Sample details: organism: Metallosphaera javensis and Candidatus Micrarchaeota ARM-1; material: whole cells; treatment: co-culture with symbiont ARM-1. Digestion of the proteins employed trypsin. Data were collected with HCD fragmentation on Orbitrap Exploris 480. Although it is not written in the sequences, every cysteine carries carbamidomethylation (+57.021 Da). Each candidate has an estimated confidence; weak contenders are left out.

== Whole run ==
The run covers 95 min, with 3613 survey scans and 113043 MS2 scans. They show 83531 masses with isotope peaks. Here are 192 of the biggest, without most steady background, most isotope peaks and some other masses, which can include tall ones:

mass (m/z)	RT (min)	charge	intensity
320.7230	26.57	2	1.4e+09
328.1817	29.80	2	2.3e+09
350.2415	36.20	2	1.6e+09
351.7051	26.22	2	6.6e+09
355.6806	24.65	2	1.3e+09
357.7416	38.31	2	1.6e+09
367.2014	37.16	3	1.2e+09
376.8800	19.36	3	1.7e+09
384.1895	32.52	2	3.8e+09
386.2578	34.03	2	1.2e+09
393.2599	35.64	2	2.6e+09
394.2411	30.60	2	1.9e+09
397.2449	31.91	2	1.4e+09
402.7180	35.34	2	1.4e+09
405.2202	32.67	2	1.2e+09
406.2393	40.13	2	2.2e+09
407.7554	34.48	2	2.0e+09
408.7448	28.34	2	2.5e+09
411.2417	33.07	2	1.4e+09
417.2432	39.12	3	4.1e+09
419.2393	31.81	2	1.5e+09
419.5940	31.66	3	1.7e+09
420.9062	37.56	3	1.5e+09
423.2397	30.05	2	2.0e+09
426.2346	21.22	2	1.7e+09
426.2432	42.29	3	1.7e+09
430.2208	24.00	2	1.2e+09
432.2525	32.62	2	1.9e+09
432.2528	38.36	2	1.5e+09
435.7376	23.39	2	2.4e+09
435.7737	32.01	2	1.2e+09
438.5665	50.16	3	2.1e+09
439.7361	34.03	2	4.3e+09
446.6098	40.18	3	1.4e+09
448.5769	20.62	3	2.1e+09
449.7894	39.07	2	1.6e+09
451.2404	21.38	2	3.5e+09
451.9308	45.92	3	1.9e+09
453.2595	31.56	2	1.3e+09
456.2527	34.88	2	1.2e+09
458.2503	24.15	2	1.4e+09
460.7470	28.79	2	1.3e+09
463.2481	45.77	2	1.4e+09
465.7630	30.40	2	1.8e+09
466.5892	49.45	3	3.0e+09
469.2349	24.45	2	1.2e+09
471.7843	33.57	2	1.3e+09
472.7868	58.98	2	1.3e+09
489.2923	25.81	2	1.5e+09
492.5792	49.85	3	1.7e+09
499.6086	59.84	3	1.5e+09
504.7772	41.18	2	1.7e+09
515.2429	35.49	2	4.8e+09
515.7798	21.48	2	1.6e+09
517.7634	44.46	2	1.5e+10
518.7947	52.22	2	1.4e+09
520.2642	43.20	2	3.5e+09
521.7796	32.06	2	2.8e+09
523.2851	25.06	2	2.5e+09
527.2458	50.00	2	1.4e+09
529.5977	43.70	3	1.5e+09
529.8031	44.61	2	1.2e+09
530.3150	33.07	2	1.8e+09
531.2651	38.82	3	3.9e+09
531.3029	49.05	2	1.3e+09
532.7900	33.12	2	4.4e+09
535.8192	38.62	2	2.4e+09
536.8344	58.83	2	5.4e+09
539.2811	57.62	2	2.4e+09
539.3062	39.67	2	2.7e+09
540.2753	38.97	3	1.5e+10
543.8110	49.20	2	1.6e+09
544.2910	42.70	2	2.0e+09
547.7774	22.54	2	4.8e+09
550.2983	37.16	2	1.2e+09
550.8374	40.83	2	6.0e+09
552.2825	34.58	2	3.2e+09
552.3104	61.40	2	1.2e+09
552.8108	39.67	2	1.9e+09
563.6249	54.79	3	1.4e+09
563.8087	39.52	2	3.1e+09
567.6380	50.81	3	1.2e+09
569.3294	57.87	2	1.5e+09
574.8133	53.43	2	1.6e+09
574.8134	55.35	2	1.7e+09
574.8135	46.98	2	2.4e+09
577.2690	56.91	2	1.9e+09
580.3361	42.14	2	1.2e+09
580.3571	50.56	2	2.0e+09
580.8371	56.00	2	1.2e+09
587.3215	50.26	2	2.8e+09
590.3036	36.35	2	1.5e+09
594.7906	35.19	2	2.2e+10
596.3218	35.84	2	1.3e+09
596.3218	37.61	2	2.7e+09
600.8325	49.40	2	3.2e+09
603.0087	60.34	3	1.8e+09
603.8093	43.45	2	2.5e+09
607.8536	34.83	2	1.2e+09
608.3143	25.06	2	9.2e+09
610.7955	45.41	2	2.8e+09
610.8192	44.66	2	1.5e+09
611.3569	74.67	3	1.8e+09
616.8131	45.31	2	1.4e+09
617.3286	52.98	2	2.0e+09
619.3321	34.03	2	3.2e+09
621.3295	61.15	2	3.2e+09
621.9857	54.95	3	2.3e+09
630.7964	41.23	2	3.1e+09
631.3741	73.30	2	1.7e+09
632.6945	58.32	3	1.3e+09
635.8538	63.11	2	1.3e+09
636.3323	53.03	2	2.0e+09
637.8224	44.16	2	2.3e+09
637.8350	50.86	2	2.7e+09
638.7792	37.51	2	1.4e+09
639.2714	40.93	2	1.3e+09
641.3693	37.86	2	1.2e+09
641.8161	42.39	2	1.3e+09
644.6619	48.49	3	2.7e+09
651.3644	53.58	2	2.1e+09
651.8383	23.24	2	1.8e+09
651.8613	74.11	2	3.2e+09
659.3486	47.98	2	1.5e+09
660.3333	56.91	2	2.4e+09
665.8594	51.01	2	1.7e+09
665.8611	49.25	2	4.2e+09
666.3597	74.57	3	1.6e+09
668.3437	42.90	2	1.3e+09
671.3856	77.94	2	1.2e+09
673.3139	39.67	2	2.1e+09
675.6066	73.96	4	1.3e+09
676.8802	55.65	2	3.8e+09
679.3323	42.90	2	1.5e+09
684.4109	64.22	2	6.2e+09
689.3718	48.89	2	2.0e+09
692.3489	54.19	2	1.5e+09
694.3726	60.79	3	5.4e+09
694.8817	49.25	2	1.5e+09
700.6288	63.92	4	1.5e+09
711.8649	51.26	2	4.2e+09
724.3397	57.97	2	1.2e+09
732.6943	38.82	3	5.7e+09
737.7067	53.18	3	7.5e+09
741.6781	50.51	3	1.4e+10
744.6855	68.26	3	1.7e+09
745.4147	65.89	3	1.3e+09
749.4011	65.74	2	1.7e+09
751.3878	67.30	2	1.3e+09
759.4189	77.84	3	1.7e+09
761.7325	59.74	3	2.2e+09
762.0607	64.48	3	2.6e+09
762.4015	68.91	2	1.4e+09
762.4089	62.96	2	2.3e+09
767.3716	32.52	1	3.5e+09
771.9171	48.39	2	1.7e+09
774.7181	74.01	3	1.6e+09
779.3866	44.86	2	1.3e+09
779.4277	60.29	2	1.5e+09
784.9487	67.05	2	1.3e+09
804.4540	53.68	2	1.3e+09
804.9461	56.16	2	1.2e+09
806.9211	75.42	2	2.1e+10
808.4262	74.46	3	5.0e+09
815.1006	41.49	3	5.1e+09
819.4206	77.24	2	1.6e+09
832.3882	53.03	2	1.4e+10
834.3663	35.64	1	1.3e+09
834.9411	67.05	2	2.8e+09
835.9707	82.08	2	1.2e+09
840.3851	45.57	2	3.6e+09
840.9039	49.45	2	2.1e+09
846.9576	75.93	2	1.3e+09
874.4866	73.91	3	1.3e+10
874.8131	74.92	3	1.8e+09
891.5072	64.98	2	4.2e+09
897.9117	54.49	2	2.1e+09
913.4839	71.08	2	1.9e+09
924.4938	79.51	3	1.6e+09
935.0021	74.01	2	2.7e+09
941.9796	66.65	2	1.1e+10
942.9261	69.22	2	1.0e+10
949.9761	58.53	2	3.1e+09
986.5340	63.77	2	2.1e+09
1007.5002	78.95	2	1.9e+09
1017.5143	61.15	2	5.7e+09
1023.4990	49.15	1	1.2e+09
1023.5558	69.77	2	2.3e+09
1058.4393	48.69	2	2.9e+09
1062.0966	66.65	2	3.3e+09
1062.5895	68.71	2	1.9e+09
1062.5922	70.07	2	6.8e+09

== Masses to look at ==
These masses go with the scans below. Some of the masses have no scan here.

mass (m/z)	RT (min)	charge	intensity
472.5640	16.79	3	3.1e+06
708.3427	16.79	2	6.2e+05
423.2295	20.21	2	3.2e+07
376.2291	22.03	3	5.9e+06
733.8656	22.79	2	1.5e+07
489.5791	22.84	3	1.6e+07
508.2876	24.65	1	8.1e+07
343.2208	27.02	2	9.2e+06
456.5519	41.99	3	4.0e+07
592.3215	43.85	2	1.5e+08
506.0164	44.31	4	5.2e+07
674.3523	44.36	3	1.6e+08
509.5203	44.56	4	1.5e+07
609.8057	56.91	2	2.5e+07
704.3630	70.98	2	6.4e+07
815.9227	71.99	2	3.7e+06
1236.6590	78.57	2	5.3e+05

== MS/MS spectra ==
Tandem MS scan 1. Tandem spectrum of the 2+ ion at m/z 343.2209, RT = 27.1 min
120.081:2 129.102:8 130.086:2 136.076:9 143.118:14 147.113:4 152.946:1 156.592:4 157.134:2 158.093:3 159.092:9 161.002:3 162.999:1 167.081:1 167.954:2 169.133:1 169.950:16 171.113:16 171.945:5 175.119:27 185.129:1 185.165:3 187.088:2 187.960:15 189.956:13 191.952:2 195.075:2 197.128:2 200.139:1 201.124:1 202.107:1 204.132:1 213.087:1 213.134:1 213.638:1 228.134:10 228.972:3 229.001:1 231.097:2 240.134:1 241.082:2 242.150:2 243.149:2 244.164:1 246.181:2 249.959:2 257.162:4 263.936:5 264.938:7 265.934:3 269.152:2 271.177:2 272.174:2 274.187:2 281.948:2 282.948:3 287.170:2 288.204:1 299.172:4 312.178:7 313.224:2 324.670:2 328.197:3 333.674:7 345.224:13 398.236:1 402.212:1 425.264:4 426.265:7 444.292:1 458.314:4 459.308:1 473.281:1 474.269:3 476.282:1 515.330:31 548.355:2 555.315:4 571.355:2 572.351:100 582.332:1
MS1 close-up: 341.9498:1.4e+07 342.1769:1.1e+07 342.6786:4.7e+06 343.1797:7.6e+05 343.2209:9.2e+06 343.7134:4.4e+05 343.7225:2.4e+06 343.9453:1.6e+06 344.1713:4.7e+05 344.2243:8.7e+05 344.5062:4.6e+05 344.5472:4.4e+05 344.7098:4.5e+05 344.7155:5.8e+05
Peak labels: y1+ (175.12); y2+ (274.19); y4+ (444.29); b2+ (185.13); b3+ (242.15); y1-NH3+ (158.09); y2-NH3+ (257.16); a2+ (157.13)
Candidates, best first:
1) AIGLGVR - very low

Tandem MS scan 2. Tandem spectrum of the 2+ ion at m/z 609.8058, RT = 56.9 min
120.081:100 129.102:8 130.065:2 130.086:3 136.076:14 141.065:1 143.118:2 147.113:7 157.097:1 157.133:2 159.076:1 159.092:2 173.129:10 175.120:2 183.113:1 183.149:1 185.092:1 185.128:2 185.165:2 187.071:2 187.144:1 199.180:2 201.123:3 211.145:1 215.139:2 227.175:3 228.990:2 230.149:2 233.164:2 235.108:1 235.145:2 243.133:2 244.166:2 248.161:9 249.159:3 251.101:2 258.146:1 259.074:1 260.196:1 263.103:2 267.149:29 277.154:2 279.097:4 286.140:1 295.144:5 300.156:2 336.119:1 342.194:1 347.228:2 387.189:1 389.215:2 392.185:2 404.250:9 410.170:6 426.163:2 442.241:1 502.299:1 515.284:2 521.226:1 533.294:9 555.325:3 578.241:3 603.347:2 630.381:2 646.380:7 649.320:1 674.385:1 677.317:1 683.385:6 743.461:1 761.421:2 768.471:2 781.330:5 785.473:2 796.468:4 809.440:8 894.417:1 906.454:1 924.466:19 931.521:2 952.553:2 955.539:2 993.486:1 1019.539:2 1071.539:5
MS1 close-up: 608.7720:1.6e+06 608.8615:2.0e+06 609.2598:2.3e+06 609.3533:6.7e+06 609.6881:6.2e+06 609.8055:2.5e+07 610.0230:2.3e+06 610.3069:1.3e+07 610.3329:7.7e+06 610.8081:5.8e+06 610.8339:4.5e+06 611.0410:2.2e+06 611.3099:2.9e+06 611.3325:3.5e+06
Peak labels: none
Candidates, best first: no peptide assigned

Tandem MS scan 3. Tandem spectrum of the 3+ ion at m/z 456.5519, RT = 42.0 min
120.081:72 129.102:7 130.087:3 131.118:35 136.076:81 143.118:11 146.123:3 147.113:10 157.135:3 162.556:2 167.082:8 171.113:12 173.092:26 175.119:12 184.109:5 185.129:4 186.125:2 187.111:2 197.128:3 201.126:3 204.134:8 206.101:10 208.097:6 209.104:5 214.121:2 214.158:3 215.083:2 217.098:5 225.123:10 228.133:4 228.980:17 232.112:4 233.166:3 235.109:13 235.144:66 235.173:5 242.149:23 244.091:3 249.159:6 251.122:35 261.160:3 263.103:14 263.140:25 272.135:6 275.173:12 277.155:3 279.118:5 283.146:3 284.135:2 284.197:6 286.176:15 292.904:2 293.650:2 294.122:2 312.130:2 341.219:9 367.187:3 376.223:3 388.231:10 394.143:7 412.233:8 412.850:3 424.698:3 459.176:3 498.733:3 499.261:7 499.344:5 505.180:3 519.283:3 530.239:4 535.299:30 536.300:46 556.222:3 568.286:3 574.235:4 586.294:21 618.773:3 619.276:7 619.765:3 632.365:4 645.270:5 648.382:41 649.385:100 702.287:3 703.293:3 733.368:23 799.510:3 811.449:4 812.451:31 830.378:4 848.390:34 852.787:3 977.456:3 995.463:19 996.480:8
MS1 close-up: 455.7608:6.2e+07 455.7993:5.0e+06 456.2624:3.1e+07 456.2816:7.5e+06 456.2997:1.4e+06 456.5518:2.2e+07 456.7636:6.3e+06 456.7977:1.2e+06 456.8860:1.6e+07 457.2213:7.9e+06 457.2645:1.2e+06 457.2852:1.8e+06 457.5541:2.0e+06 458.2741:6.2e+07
Peak labels: y1+ (147.11); y2+ (204.13); y3+ (275.17); y4+ (412.23); y5+ (499.26); y6+ (586.29); y6++ (293.65); y7+ (733.37); y7++ (367.19); y8+ (848.39); y8++ (424.70); y9+ (995.46); b2+ (242.15); y1-H2O+ (129.10); y1-NH3+ (130.09); y2-H2O+ (186.13); y2-NH3+ (187.11); y6-H2O+ (568.29); y8-H2O+ (830.38); y9-H2O+ (977.46); y11-H2O++ (618.77); y11-NH3++ (619.28); b2-NH3+ (225.12); a2+ (214.16); internal SSH-H2O (294.12); internal SSH (312.13); internal MFD (394.14); immonium F (120.08)
Candidates, best first:
1) LQMFDFSSHAGK - very high

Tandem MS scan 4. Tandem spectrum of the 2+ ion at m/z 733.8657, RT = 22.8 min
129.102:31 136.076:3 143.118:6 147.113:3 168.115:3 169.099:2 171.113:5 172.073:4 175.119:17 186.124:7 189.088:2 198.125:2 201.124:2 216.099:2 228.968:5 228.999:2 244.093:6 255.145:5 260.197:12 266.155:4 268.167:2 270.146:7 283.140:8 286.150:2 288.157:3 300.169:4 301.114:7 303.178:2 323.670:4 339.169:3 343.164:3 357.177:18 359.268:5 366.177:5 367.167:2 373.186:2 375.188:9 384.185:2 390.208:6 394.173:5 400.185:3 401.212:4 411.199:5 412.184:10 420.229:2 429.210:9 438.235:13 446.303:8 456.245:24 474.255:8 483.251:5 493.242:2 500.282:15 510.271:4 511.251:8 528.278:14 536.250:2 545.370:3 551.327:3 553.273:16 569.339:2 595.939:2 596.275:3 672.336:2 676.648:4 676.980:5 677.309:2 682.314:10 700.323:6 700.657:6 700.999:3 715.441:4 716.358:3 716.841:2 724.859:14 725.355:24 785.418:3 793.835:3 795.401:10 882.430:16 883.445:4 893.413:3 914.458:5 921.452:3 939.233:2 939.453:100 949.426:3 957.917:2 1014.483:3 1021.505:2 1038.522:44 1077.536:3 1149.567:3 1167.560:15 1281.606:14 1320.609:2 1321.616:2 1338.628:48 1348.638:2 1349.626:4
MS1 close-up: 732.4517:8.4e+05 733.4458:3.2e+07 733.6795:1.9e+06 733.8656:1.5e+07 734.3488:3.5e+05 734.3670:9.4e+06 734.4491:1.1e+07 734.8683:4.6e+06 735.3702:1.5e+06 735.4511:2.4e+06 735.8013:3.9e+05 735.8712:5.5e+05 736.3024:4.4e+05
Peak labels: y1+ (175.12); y2+ (303.18); y3+ (390.21); y4+ (553.27); y5+ (682.31); y6+ (795.40); y7+ (882.43); y8+ (939.45); y9+ (1038.52); y10+ (1167.56); y11+ (1281.61); y12+ (1338.63); b2+ (186.12); b3+ (300.17); b4+ (429.21); b5+ (528.28); b7+ (672.34); b8+ (785.42); b9+ (914.46); y2-NH3+ (286.15); y3-NH3+ (373.19); y4-NH3+ (536.25); y8-H2O+ (921.45); y9-NH3+ (1021.51); y10-H2O+ (1149.57); y12-H2O+ (1320.61); y12-NH3+ (1321.62); b2-H2O+ (168.12); b2-NH3+ (169.10); b3-NH3+ (283.14); b4-H2O+ (411.20); b4-NH3+ (412.18); b5-H2O+ (510.27); b5-NH3+ (511.25); a4+ (401.21); a5+ (500.28); p-H2O++ (724.86); p-NH3++ (725.36); internal GN (172.07); internal SL (201.12); internal SQ (216.10); internal NE (244.09); internal GNE (301.11); internal NEV (343.16); internal GNEV (400.19); immonium Y (136.08)
Candidates, best first:
1) KGNEVGSLEYSQR - very high

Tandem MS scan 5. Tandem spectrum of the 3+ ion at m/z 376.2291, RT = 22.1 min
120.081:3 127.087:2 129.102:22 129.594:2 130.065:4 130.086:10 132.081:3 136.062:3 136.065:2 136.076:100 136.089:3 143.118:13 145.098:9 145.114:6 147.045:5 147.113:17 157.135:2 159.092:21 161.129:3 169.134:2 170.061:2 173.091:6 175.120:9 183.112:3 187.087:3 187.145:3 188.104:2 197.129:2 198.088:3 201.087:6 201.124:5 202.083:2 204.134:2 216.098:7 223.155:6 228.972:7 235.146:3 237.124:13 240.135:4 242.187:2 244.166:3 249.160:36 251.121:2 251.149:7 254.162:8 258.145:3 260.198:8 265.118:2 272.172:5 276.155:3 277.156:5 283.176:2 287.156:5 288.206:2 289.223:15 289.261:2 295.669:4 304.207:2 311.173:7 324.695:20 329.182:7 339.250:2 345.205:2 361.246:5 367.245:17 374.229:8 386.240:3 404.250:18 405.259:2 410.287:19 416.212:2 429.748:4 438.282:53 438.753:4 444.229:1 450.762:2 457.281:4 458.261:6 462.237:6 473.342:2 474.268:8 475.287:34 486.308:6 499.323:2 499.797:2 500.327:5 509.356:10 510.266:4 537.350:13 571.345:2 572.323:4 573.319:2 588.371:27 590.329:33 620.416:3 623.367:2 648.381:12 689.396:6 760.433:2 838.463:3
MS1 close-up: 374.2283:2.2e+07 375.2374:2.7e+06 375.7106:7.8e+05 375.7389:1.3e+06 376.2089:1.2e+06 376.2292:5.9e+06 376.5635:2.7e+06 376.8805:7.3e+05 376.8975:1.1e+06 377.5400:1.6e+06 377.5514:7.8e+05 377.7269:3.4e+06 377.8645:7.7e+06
Peak labels: none
Candidates, best first: none found

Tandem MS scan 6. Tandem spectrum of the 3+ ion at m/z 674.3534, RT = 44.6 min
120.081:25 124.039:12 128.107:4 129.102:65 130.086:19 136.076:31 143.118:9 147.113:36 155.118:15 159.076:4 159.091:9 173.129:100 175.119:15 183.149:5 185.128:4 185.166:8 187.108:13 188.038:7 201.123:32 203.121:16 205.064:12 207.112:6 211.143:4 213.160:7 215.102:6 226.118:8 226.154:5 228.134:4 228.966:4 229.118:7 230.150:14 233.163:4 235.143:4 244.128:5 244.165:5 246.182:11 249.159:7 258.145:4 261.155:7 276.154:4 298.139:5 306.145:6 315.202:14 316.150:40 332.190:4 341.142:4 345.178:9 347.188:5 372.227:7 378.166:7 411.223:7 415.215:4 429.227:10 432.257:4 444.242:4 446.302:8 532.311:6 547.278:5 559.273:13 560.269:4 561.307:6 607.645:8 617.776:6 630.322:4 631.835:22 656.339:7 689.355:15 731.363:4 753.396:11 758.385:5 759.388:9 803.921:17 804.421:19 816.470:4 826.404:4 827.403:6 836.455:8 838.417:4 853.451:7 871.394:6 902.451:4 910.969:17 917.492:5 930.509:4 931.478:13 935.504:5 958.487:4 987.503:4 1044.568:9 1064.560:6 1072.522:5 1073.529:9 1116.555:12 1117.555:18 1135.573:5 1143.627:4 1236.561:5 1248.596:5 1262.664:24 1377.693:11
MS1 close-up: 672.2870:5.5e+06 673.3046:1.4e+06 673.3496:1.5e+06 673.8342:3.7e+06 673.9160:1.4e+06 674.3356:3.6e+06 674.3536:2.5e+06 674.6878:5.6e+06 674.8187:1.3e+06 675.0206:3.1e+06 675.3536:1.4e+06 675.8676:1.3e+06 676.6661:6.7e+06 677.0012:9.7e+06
Peak labels: y1+ (147.11); y2+ (276.15); y3+ (347.19); y5+ (547.28); y7+ (836.46); y9+ (1064.56); y11+ (1262.66); y11++ (631.84); y12+ (1377.69); y12++ (689.36); y13++ (753.40); y14++ (803.92); y15++ (853.45); y16++ (910.97); y16+++ (607.65); b2+ (201.12); b3+ (316.15); b4+ (415.22); b7+ (759.39); y1-H2O+ (129.10); y1-NH3+ (130.09); y2-H2O+ (258.15); y16-NH3++ (902.45); b3-H2O+ (298.14); a2+ (173.13); internal DV-CO (187.11); internal DV (215.10); internal ID (229.12); internal TK (230.15); internal KD (244.13); internal TKD (345.18); immonium F (120.08); y14++ iso1 (804.42)
Candidates, best first:
1) SIDVTKDPTEVFK[+14.0157]AEAEK - high

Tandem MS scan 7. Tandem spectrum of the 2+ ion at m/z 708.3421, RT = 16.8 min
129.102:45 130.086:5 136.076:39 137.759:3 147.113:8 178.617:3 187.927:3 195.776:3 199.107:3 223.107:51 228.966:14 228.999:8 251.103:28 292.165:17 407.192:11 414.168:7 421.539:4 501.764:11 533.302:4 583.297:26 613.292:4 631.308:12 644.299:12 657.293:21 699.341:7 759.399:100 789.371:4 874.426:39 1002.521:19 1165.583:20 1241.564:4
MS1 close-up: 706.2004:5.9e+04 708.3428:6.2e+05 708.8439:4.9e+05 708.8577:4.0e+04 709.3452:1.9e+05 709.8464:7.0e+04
Peak labels: y1+ (147.11); y4+ (533.30); y6+ (759.40); y7+ (874.43); y8+ (1002.52); y8++ (501.76); y9+ (1165.58); y9++ (583.30); b2+ (251.10); b3+ (414.17); b5+ (657.29); y1-H2O+ (129.10); y1-NH3+ (130.09); a2+ (223.11); p-H2O++ (699.34); internal YK (292.17); internal YKD (407.19); internal PERTE (613.29); immonium Y (136.08)
Candidates, best first:
1) SYYKDPERTEK - very high

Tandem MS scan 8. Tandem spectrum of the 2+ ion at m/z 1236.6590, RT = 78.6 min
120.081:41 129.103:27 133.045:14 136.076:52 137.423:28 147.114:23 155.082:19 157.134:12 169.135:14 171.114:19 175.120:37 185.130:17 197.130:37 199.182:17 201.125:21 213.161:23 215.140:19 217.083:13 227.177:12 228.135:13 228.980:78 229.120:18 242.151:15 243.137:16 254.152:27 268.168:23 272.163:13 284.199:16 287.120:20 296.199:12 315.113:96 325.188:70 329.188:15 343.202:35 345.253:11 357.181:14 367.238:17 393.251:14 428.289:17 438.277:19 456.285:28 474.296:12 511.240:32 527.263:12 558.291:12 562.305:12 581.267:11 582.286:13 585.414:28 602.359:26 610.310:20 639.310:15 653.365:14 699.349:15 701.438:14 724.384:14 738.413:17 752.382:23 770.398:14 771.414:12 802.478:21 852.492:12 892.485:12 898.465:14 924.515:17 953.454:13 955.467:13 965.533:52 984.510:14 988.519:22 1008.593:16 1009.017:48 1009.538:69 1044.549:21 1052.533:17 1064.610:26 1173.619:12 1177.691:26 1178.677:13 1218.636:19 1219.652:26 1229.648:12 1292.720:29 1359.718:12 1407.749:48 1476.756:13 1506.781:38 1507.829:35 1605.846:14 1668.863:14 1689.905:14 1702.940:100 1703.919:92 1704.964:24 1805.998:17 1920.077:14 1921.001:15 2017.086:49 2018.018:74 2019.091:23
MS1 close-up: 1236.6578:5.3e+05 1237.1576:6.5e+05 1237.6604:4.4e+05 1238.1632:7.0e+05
Peak labels: y1+ (147.11); y3+ (345.25); y4+ (474.30); y5+ (602.36); y7+ (802.48); y8+ (965.53); y9+ (1064.61); y10+ (1177.69); y11+ (1292.72); y12+ (1407.75); y15+ (1702.94); y18++ (1009.02); y19++ (1044.55); b2+ (171.11); b3+ (284.20); b5+ (456.29); b8+ (770.40); y1-H2O+ (129.10); b4-H2O+ (367.24); b5-H2O+ (438.28); b8-H2O+ (752.38); a5+ (428.29); internal GLT-H2O (254.15); internal GLT (272.16); internal PVV (296.20); internal PGC (315.11); internal GLTA (343.20); internal VQE (357.18); internal PGCPV (511.24); internal PGCPVV (610.31); immonium C(cam) (133.05); immonium Y (136.08)
Candidates, best first:
1) LGLTAPGCPVVDDLVYTVQEVVK - very high

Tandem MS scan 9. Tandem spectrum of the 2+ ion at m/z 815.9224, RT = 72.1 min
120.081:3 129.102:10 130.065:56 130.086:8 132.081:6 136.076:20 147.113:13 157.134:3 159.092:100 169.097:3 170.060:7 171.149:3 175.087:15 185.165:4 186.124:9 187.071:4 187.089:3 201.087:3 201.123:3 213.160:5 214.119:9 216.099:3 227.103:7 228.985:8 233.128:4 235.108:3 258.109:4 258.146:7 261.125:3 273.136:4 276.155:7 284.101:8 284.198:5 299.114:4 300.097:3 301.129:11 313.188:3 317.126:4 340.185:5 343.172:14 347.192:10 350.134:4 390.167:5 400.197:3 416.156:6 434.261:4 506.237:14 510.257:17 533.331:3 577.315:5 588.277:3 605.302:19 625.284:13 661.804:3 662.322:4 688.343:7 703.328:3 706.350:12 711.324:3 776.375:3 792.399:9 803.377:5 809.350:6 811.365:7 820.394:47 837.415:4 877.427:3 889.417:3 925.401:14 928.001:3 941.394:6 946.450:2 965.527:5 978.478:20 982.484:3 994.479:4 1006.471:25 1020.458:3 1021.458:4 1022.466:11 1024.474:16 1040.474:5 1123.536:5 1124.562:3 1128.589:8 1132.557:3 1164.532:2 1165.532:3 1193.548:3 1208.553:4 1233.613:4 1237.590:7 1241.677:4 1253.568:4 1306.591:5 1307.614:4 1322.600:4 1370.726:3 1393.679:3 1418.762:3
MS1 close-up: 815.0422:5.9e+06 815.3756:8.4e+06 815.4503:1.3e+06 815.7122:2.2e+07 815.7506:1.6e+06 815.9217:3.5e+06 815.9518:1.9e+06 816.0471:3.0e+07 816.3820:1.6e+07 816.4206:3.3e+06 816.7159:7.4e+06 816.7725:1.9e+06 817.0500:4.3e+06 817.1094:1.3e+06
Peak labels: y1+ (147.11); y4+ (434.26); y5+ (533.33); y9+ (965.53); y10+ (1128.59); y11+ (1241.68); y12+ (1370.73); b2+ (261.13); b3+ (390.17); y1-H2O+ (129.10); y1-NH3+ (130.09); a2+ (233.13); immonium F (120.08); immonium Y (136.08)
Candidates, best first:
1) YPELYADFVVSSLK - high

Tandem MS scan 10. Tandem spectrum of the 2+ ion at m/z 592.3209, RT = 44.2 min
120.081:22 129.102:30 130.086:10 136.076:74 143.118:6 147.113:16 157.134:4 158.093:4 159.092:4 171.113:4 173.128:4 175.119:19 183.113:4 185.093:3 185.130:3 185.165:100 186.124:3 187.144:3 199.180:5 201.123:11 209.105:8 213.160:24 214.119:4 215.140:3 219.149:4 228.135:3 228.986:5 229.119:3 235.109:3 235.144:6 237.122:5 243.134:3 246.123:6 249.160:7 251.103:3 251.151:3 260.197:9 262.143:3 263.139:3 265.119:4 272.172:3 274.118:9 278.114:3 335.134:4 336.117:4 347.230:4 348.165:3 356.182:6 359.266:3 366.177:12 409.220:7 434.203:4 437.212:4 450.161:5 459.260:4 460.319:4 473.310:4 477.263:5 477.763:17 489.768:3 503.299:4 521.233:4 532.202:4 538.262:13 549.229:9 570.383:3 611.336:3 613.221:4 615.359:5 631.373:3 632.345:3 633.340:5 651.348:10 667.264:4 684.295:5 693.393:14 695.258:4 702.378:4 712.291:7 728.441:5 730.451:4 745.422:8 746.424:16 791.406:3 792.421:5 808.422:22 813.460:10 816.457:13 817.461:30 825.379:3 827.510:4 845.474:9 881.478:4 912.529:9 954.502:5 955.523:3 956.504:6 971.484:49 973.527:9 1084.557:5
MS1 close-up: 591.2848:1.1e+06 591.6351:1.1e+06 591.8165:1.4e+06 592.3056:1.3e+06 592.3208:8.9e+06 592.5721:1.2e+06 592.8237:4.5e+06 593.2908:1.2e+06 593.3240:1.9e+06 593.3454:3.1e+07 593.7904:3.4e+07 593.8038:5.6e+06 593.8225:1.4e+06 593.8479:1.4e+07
Peak labels: y1+ (147.11); y2+ (260.20); y3+ (359.27); y4+ (473.31); y6+ (693.39); y7+ (808.42); y8+ (971.48); b2+ (213.16); b7+ (825.38); y1-H2O+ (129.10); y1-NH3+ (130.09); a2+ (185.17); internal GYN (335.13); internal YDG (336.12); internal GYNV (434.20); internal DGYN (450.16); immonium Y (136.08)
Candidates, best first:
1) VIYDGYNVIK - very high

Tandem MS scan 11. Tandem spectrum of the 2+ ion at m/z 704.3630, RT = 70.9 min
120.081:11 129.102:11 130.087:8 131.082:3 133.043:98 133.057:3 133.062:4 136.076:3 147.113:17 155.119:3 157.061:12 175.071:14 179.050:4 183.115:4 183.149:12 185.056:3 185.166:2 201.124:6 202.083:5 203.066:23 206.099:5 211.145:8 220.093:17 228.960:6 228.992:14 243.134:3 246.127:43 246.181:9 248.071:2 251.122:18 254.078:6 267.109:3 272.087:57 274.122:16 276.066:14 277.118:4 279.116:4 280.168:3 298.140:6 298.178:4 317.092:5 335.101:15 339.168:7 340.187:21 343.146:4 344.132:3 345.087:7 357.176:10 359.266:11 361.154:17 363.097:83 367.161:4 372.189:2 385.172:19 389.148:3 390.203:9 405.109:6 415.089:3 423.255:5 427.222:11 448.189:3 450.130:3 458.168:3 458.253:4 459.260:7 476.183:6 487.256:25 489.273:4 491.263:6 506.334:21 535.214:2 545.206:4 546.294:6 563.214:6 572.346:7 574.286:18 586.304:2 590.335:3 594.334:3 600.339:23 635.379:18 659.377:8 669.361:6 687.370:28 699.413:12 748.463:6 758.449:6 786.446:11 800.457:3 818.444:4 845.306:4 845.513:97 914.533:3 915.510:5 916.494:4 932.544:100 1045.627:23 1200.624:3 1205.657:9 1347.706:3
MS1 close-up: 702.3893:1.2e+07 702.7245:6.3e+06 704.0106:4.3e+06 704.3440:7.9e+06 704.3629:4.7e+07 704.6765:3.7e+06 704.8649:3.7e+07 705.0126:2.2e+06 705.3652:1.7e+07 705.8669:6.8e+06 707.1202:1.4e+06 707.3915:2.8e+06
Peak labels: y1+ (147.11); y2+ (246.18); y3+ (359.27); y4+ (506.33); y5+ (635.38); y6+ (748.46); y7+ (845.51); y7++ (423.26); y8+ (932.54); y9+ (1045.63); y10+ (1205.66); b2+ (203.07); b3+ (363.10); b4+ (476.18); b5+ (563.21); y1-H2O+ (129.10); y1-NH3+ (130.09); y8-H2O+ (914.53); y8-NH3+ (915.51); y10-H2O++ (594.33); b2-H2O+ (185.06); b3-H2O+ (345.09); b4-H2O+ (458.17); b5-H2O+ (545.21); a2+ (175.07); a3+ (335.10); a4+ (448.19); a5+ (535.21); internal LS-H2O (183.12); internal PI-CO (183.15); internal LS (201.12); internal PI (211.15); internal IE (243.13); internal CL-CO (246.13); internal DC-CO (248.07); internal CL (274.12); internal DC (276.07); internal EF (277.12); internal LSP (298.18); internal PIE (340.19); internal CLS-H2O (343.15); internal CLS (361.15); internal IEF-H2O (372.19); internal DCL (389.15); internal IEF (390.20); internal PIEF (487.26); internal EFLV (489.27); internal PIEFL (600.34); immonium F (120.08); immonium C(cam) (133.04)
Candidates, best first:
1) SDCLSPIEFLVK - very high

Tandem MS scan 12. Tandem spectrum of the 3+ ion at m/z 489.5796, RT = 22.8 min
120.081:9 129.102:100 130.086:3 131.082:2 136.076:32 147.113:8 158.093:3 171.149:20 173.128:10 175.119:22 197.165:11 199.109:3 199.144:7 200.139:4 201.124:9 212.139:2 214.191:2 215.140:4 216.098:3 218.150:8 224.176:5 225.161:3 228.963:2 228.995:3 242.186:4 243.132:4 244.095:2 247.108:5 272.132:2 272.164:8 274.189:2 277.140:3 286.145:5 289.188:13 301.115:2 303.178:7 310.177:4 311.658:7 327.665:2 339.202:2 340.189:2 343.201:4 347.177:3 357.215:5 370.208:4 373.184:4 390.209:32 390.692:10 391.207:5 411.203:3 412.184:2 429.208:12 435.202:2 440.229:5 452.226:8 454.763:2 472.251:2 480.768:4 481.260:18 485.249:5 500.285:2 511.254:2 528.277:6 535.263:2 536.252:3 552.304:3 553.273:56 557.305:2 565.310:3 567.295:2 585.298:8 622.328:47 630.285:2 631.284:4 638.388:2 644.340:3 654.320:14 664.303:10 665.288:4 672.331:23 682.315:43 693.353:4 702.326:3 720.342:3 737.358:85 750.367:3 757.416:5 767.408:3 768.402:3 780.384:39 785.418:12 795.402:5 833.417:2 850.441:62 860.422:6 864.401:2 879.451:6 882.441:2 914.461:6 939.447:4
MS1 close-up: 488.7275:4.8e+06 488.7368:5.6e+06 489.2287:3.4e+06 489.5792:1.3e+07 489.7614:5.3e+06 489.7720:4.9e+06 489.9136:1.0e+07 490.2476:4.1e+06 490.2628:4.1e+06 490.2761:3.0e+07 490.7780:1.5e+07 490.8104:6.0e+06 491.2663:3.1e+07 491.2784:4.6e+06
The same neutral mass as scan 4, at another charge and at about the same time. Shared peaks include that scan's y1+, y2+, y3+, y4+, y5+, y6+, y7+ and y8+.
Peak labels: y1+ (175.12); y2+ (303.18); y3+ (390.21); y4+ (553.27); y4++ (277.14); y5+ (682.32); y6+ (795.40); y7+ (882.44); y8+ (939.45); b4+ (429.21); b5+ (528.28); b6+ (585.30); b7+ (672.33); b8+ (785.42); b9+ (914.46); y1-NH3+ (158.09); y3-NH3+ (373.18); y4-H2O+ (535.26); y4-NH3+ (536.25); y5-H2O+ (664.30); y5-NH3+ (665.29); b4-H2O+ (411.20); b4-NH3+ (412.18); b5-NH3+ (511.25); b6-H2O+ (567.30); b7-H2O+ (654.32); b7-H2O++ (327.67); b8-H2O+ (767.41); a5+ (500.29); a6+ (557.31); a7+ (644.34); a8+ (757.42); internal GNE (301.12); internal VGSL (357.22); immonium Y (136.08)
Candidates, best first:
1) KGNEVGSLEYSQR - very high

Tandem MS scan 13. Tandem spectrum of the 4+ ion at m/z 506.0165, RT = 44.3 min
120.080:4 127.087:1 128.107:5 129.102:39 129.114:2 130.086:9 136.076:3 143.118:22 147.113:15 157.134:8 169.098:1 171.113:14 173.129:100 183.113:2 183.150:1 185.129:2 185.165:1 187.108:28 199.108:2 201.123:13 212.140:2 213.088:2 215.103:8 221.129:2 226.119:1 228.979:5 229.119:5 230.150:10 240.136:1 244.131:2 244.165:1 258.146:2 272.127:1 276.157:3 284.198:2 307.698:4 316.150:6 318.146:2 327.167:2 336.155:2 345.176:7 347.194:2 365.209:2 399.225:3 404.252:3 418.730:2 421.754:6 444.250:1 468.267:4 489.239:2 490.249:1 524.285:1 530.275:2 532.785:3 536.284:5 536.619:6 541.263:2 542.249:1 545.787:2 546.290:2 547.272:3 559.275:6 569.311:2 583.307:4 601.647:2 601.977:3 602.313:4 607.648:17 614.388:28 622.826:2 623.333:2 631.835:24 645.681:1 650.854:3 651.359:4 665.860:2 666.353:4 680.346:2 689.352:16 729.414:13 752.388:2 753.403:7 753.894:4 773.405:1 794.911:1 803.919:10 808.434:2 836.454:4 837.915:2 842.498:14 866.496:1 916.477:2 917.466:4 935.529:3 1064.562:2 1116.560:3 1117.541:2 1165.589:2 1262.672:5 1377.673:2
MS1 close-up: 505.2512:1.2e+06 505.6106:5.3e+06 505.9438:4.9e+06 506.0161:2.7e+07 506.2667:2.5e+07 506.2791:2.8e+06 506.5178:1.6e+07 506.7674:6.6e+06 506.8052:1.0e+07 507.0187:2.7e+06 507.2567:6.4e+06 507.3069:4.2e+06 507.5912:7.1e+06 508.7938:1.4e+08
Same neutral mass as scan 6, in a different charge state and at about the same time. Recurring here: scan 6's y9+, y11+, y11++, y12+, y12++, y13++, y14++ and y16+++.
Peak labels: y1+ (147.11); y2+ (276.16); y3+ (347.19); y5+ (547.27); y7+ (836.45); y7++ (418.73); y8+ (935.53); y8++ (468.27); y9+ (1064.56); y9++ (532.79); y10+ (1165.59); y10++ (583.31); y11+ (1262.67); y11++ (631.84); y12+ (1377.67); y12++ (689.35); y13++ (753.40); y14++ (803.92); y14+++ (536.28); y15+++ (569.31); y16+++ (607.65); b2+ (201.12); b3+ (316.15); b14++ (773.41); y1-H2O+ (129.10); y1-NH3+ (130.09); y2-H2O+ (258.15); y11-H2O++ (622.83); y11-NH3++ (623.33); y12-H2O++ (680.35); y14-H2O++ (794.91); b2-H2O+ (183.11); a2+ (173.13); internal PT-CO (171.11); internal DV-CO (187.11); internal PT (199.11); internal TK-H2O (212.14); internal DP (213.09); internal DV (215.10); internal ID (229.12); internal TK (230.15); internal KD (244.13); internal AEA (272.13); internal TKD-H2O (327.17); internal TKD (345.18); immonium F (120.08); y14+++ iso1 (536.62)
Candidates, best first:
1) SIDVTKDPTEVFK[+14.0157]AEAEK - moderate
2) SIDVTKDPTEVFKAE[+14.0157]AEK - very low
Localization is not certain.

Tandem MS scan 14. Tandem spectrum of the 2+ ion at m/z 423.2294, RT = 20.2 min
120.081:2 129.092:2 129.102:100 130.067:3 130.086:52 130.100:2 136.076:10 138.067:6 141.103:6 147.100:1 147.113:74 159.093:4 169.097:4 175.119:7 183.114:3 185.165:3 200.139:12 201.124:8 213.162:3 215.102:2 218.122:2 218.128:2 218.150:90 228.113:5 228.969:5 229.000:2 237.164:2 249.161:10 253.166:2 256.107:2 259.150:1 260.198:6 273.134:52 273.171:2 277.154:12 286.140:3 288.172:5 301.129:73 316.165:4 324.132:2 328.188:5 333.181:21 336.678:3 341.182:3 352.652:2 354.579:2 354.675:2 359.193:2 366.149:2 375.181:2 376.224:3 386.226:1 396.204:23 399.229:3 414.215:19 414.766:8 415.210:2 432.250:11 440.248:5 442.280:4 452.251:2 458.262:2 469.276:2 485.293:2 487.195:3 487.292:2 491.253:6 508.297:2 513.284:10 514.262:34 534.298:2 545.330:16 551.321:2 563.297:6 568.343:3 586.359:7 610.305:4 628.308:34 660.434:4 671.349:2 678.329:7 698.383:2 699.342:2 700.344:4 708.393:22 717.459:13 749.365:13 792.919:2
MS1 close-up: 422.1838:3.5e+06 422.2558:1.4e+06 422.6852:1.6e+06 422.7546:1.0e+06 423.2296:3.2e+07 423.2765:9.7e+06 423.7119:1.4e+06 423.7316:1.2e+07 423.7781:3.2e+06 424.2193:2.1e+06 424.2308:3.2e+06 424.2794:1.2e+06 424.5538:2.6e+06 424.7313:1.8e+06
Peak labels: y1+ (147.11); y2+ (218.15); y3+ (333.18); y4+ (432.25); y5+ (545.33); y5++ (273.17); y6+ (708.39); b2+ (301.13); b3+ (414.22); b4+ (513.28); b5+ (628.31); b6+ (699.34); y1-H2O+ (129.10); y1-NH3+ (130.09); y2-H2O+ (200.14); y2-NH3+ (201.12); b3-H2O+ (396.20); b5-H2O+ (610.31); a2+ (273.13); a6+ (671.35); internal LV-CO (185.17); internal LV (213.16); internal VD (215.10); internal YL-CO (249.16); internal YL (277.15); internal VDA (286.14); internal LVD (328.19); internal YLV (376.22); internal YLVD (491.25); immonium Y (136.08)
Candidates, best first:
1) HYLVDAK - very high

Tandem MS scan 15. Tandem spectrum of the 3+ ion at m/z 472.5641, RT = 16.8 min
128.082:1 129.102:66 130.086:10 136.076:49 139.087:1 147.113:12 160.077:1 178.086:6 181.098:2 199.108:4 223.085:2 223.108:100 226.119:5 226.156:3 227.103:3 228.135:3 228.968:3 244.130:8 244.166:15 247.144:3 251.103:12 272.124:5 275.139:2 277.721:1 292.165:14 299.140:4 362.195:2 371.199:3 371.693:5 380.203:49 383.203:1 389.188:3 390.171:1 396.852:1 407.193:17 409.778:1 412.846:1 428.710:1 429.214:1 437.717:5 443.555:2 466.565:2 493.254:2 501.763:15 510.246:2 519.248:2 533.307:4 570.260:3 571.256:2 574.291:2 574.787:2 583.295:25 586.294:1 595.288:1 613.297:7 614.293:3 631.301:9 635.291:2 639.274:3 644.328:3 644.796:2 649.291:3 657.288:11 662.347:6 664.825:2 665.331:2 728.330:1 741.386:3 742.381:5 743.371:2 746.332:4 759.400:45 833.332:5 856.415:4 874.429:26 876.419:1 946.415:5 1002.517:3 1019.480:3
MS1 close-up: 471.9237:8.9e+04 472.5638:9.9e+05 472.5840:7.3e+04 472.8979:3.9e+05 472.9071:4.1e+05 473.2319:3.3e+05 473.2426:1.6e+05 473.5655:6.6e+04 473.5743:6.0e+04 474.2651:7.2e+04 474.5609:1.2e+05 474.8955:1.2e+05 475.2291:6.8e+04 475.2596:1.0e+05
The same neutral mass as scan 7, at another charge and at about the same time. Shared peaks include that scan's b5+, y1+, y4+, y6+, y7+, y8+, y8++ and y9++.
Peak labels: y1+ (147.11); y4+ (533.31); y5+ (662.35); y6+ (759.40); y6++ (380.20); y7+ (874.43); y7++ (437.72); y8+ (1002.52); y8++ (501.76); y9++ (583.30); y10++ (664.83); y10+++ (443.56); b2+ (251.10); b5+ (657.29); b10++ (635.29); y1-H2O+ (129.10); y1-NH3+ (130.09); y6-H2O+ (741.39); y6-NH3+ (742.38); y6-H2O++ (371.20); y6-NH3++ (371.69); y7-H2O+ (856.42); y7-H2O++ (428.71); y8-NH3++ (493.25); y9-H2O++ (574.29); y9-NH3++ (574.79); b5-H2O+ (639.27); a2+ (223.11); p-H2O+++ (466.57); internal PE-CO (199.11); internal PE (227.10); internal KD (244.13); internal YK (292.17); internal PER (383.20); internal YKD (407.19); internal YYKD (570.26); internal PERTE (613.30); immonium Y (136.08); y7-H2O++ iso1 (429.21); y10++ iso1 (665.33)
Candidates, best first:
1) SYYKDPERTEK - very high

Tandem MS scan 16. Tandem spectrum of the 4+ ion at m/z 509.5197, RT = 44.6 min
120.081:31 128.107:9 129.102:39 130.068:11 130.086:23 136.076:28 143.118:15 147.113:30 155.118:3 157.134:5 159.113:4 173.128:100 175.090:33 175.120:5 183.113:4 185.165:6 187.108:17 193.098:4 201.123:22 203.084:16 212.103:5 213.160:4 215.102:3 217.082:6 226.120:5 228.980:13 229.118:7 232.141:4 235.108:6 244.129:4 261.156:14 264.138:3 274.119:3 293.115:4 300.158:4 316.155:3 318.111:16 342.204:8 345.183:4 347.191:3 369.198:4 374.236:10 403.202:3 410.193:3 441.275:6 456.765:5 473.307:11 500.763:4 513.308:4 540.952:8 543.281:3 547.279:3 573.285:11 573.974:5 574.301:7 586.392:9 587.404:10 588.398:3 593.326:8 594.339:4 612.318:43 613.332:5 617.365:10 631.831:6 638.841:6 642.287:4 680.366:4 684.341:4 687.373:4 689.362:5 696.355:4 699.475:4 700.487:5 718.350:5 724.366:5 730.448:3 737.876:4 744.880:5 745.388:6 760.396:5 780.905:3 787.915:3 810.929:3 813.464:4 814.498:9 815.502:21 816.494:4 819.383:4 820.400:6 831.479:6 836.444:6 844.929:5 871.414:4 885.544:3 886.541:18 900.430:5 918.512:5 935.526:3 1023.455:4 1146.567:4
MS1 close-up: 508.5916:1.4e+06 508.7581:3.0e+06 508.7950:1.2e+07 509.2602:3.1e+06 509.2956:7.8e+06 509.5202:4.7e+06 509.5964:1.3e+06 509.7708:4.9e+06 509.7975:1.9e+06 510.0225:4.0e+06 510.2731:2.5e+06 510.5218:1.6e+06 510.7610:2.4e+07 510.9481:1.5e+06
Peak labels: y1+ (147.11); y3+ (347.19); y5+ (547.28); y7+ (836.44); y8+ (935.53); y11++ (631.83); y12++ (696.36); y13++ (760.40); y14++ (810.93); y14+++ (540.95); y15+++ (573.97); y16+++ (612.32); b2+ (201.12); b3+ (316.16); b15++ (844.93); y1-H2O+ (129.10); y1-NH3+ (130.09); y2-NH3++ (130.07); y10-H2O++ (574.30); b2-H2O+ (183.11); a2+ (173.13); immonium F (120.08)
Candidates, best first:
1) SIDVTKD[+14.0157]PTEVFK[+14.0157]AEAEK - very low
2) SIDVTKDPTE[+14.0157]VFK[+14.0157]AEAEK - very low
3) SIDVTK[+14.0157]DPTEVFK[+14.0157]AEAEK - very low
4) SIDVTKD[+14.0157]PTEVFKAE[+14.0157]AEK - very low
Localization is not certain.

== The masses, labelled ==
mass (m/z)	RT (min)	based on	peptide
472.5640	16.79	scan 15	SYYKDPERTEK
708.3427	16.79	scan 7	SYYKDPERTEK
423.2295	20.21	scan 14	HYLVDAK
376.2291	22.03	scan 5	unknown
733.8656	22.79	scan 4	KGNEVGSLEYSQR
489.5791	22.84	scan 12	KGNEVGSLEYSQR
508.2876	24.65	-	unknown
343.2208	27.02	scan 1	AIGLGVR (only a guess)
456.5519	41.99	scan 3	LQMFDFSSHAGK
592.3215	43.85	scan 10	VIYDGYNVIK
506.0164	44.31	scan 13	SIDVTKDPTEVFK[+14.0157]AEAEK (site uncertain)
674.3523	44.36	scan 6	SIDVTKDPTEVFK[+14.0157]AEAEK
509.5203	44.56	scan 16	SIDVTKD[+14.0157]PTEVFK[+14.0157]AEAEK (only a guess)
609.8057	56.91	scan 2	unknown
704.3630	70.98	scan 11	SDCLSPIEFLVK
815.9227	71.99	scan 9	YPELYADFVVSSLK
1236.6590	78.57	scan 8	LGLTAPGCPVVDDLVYTVQEVVK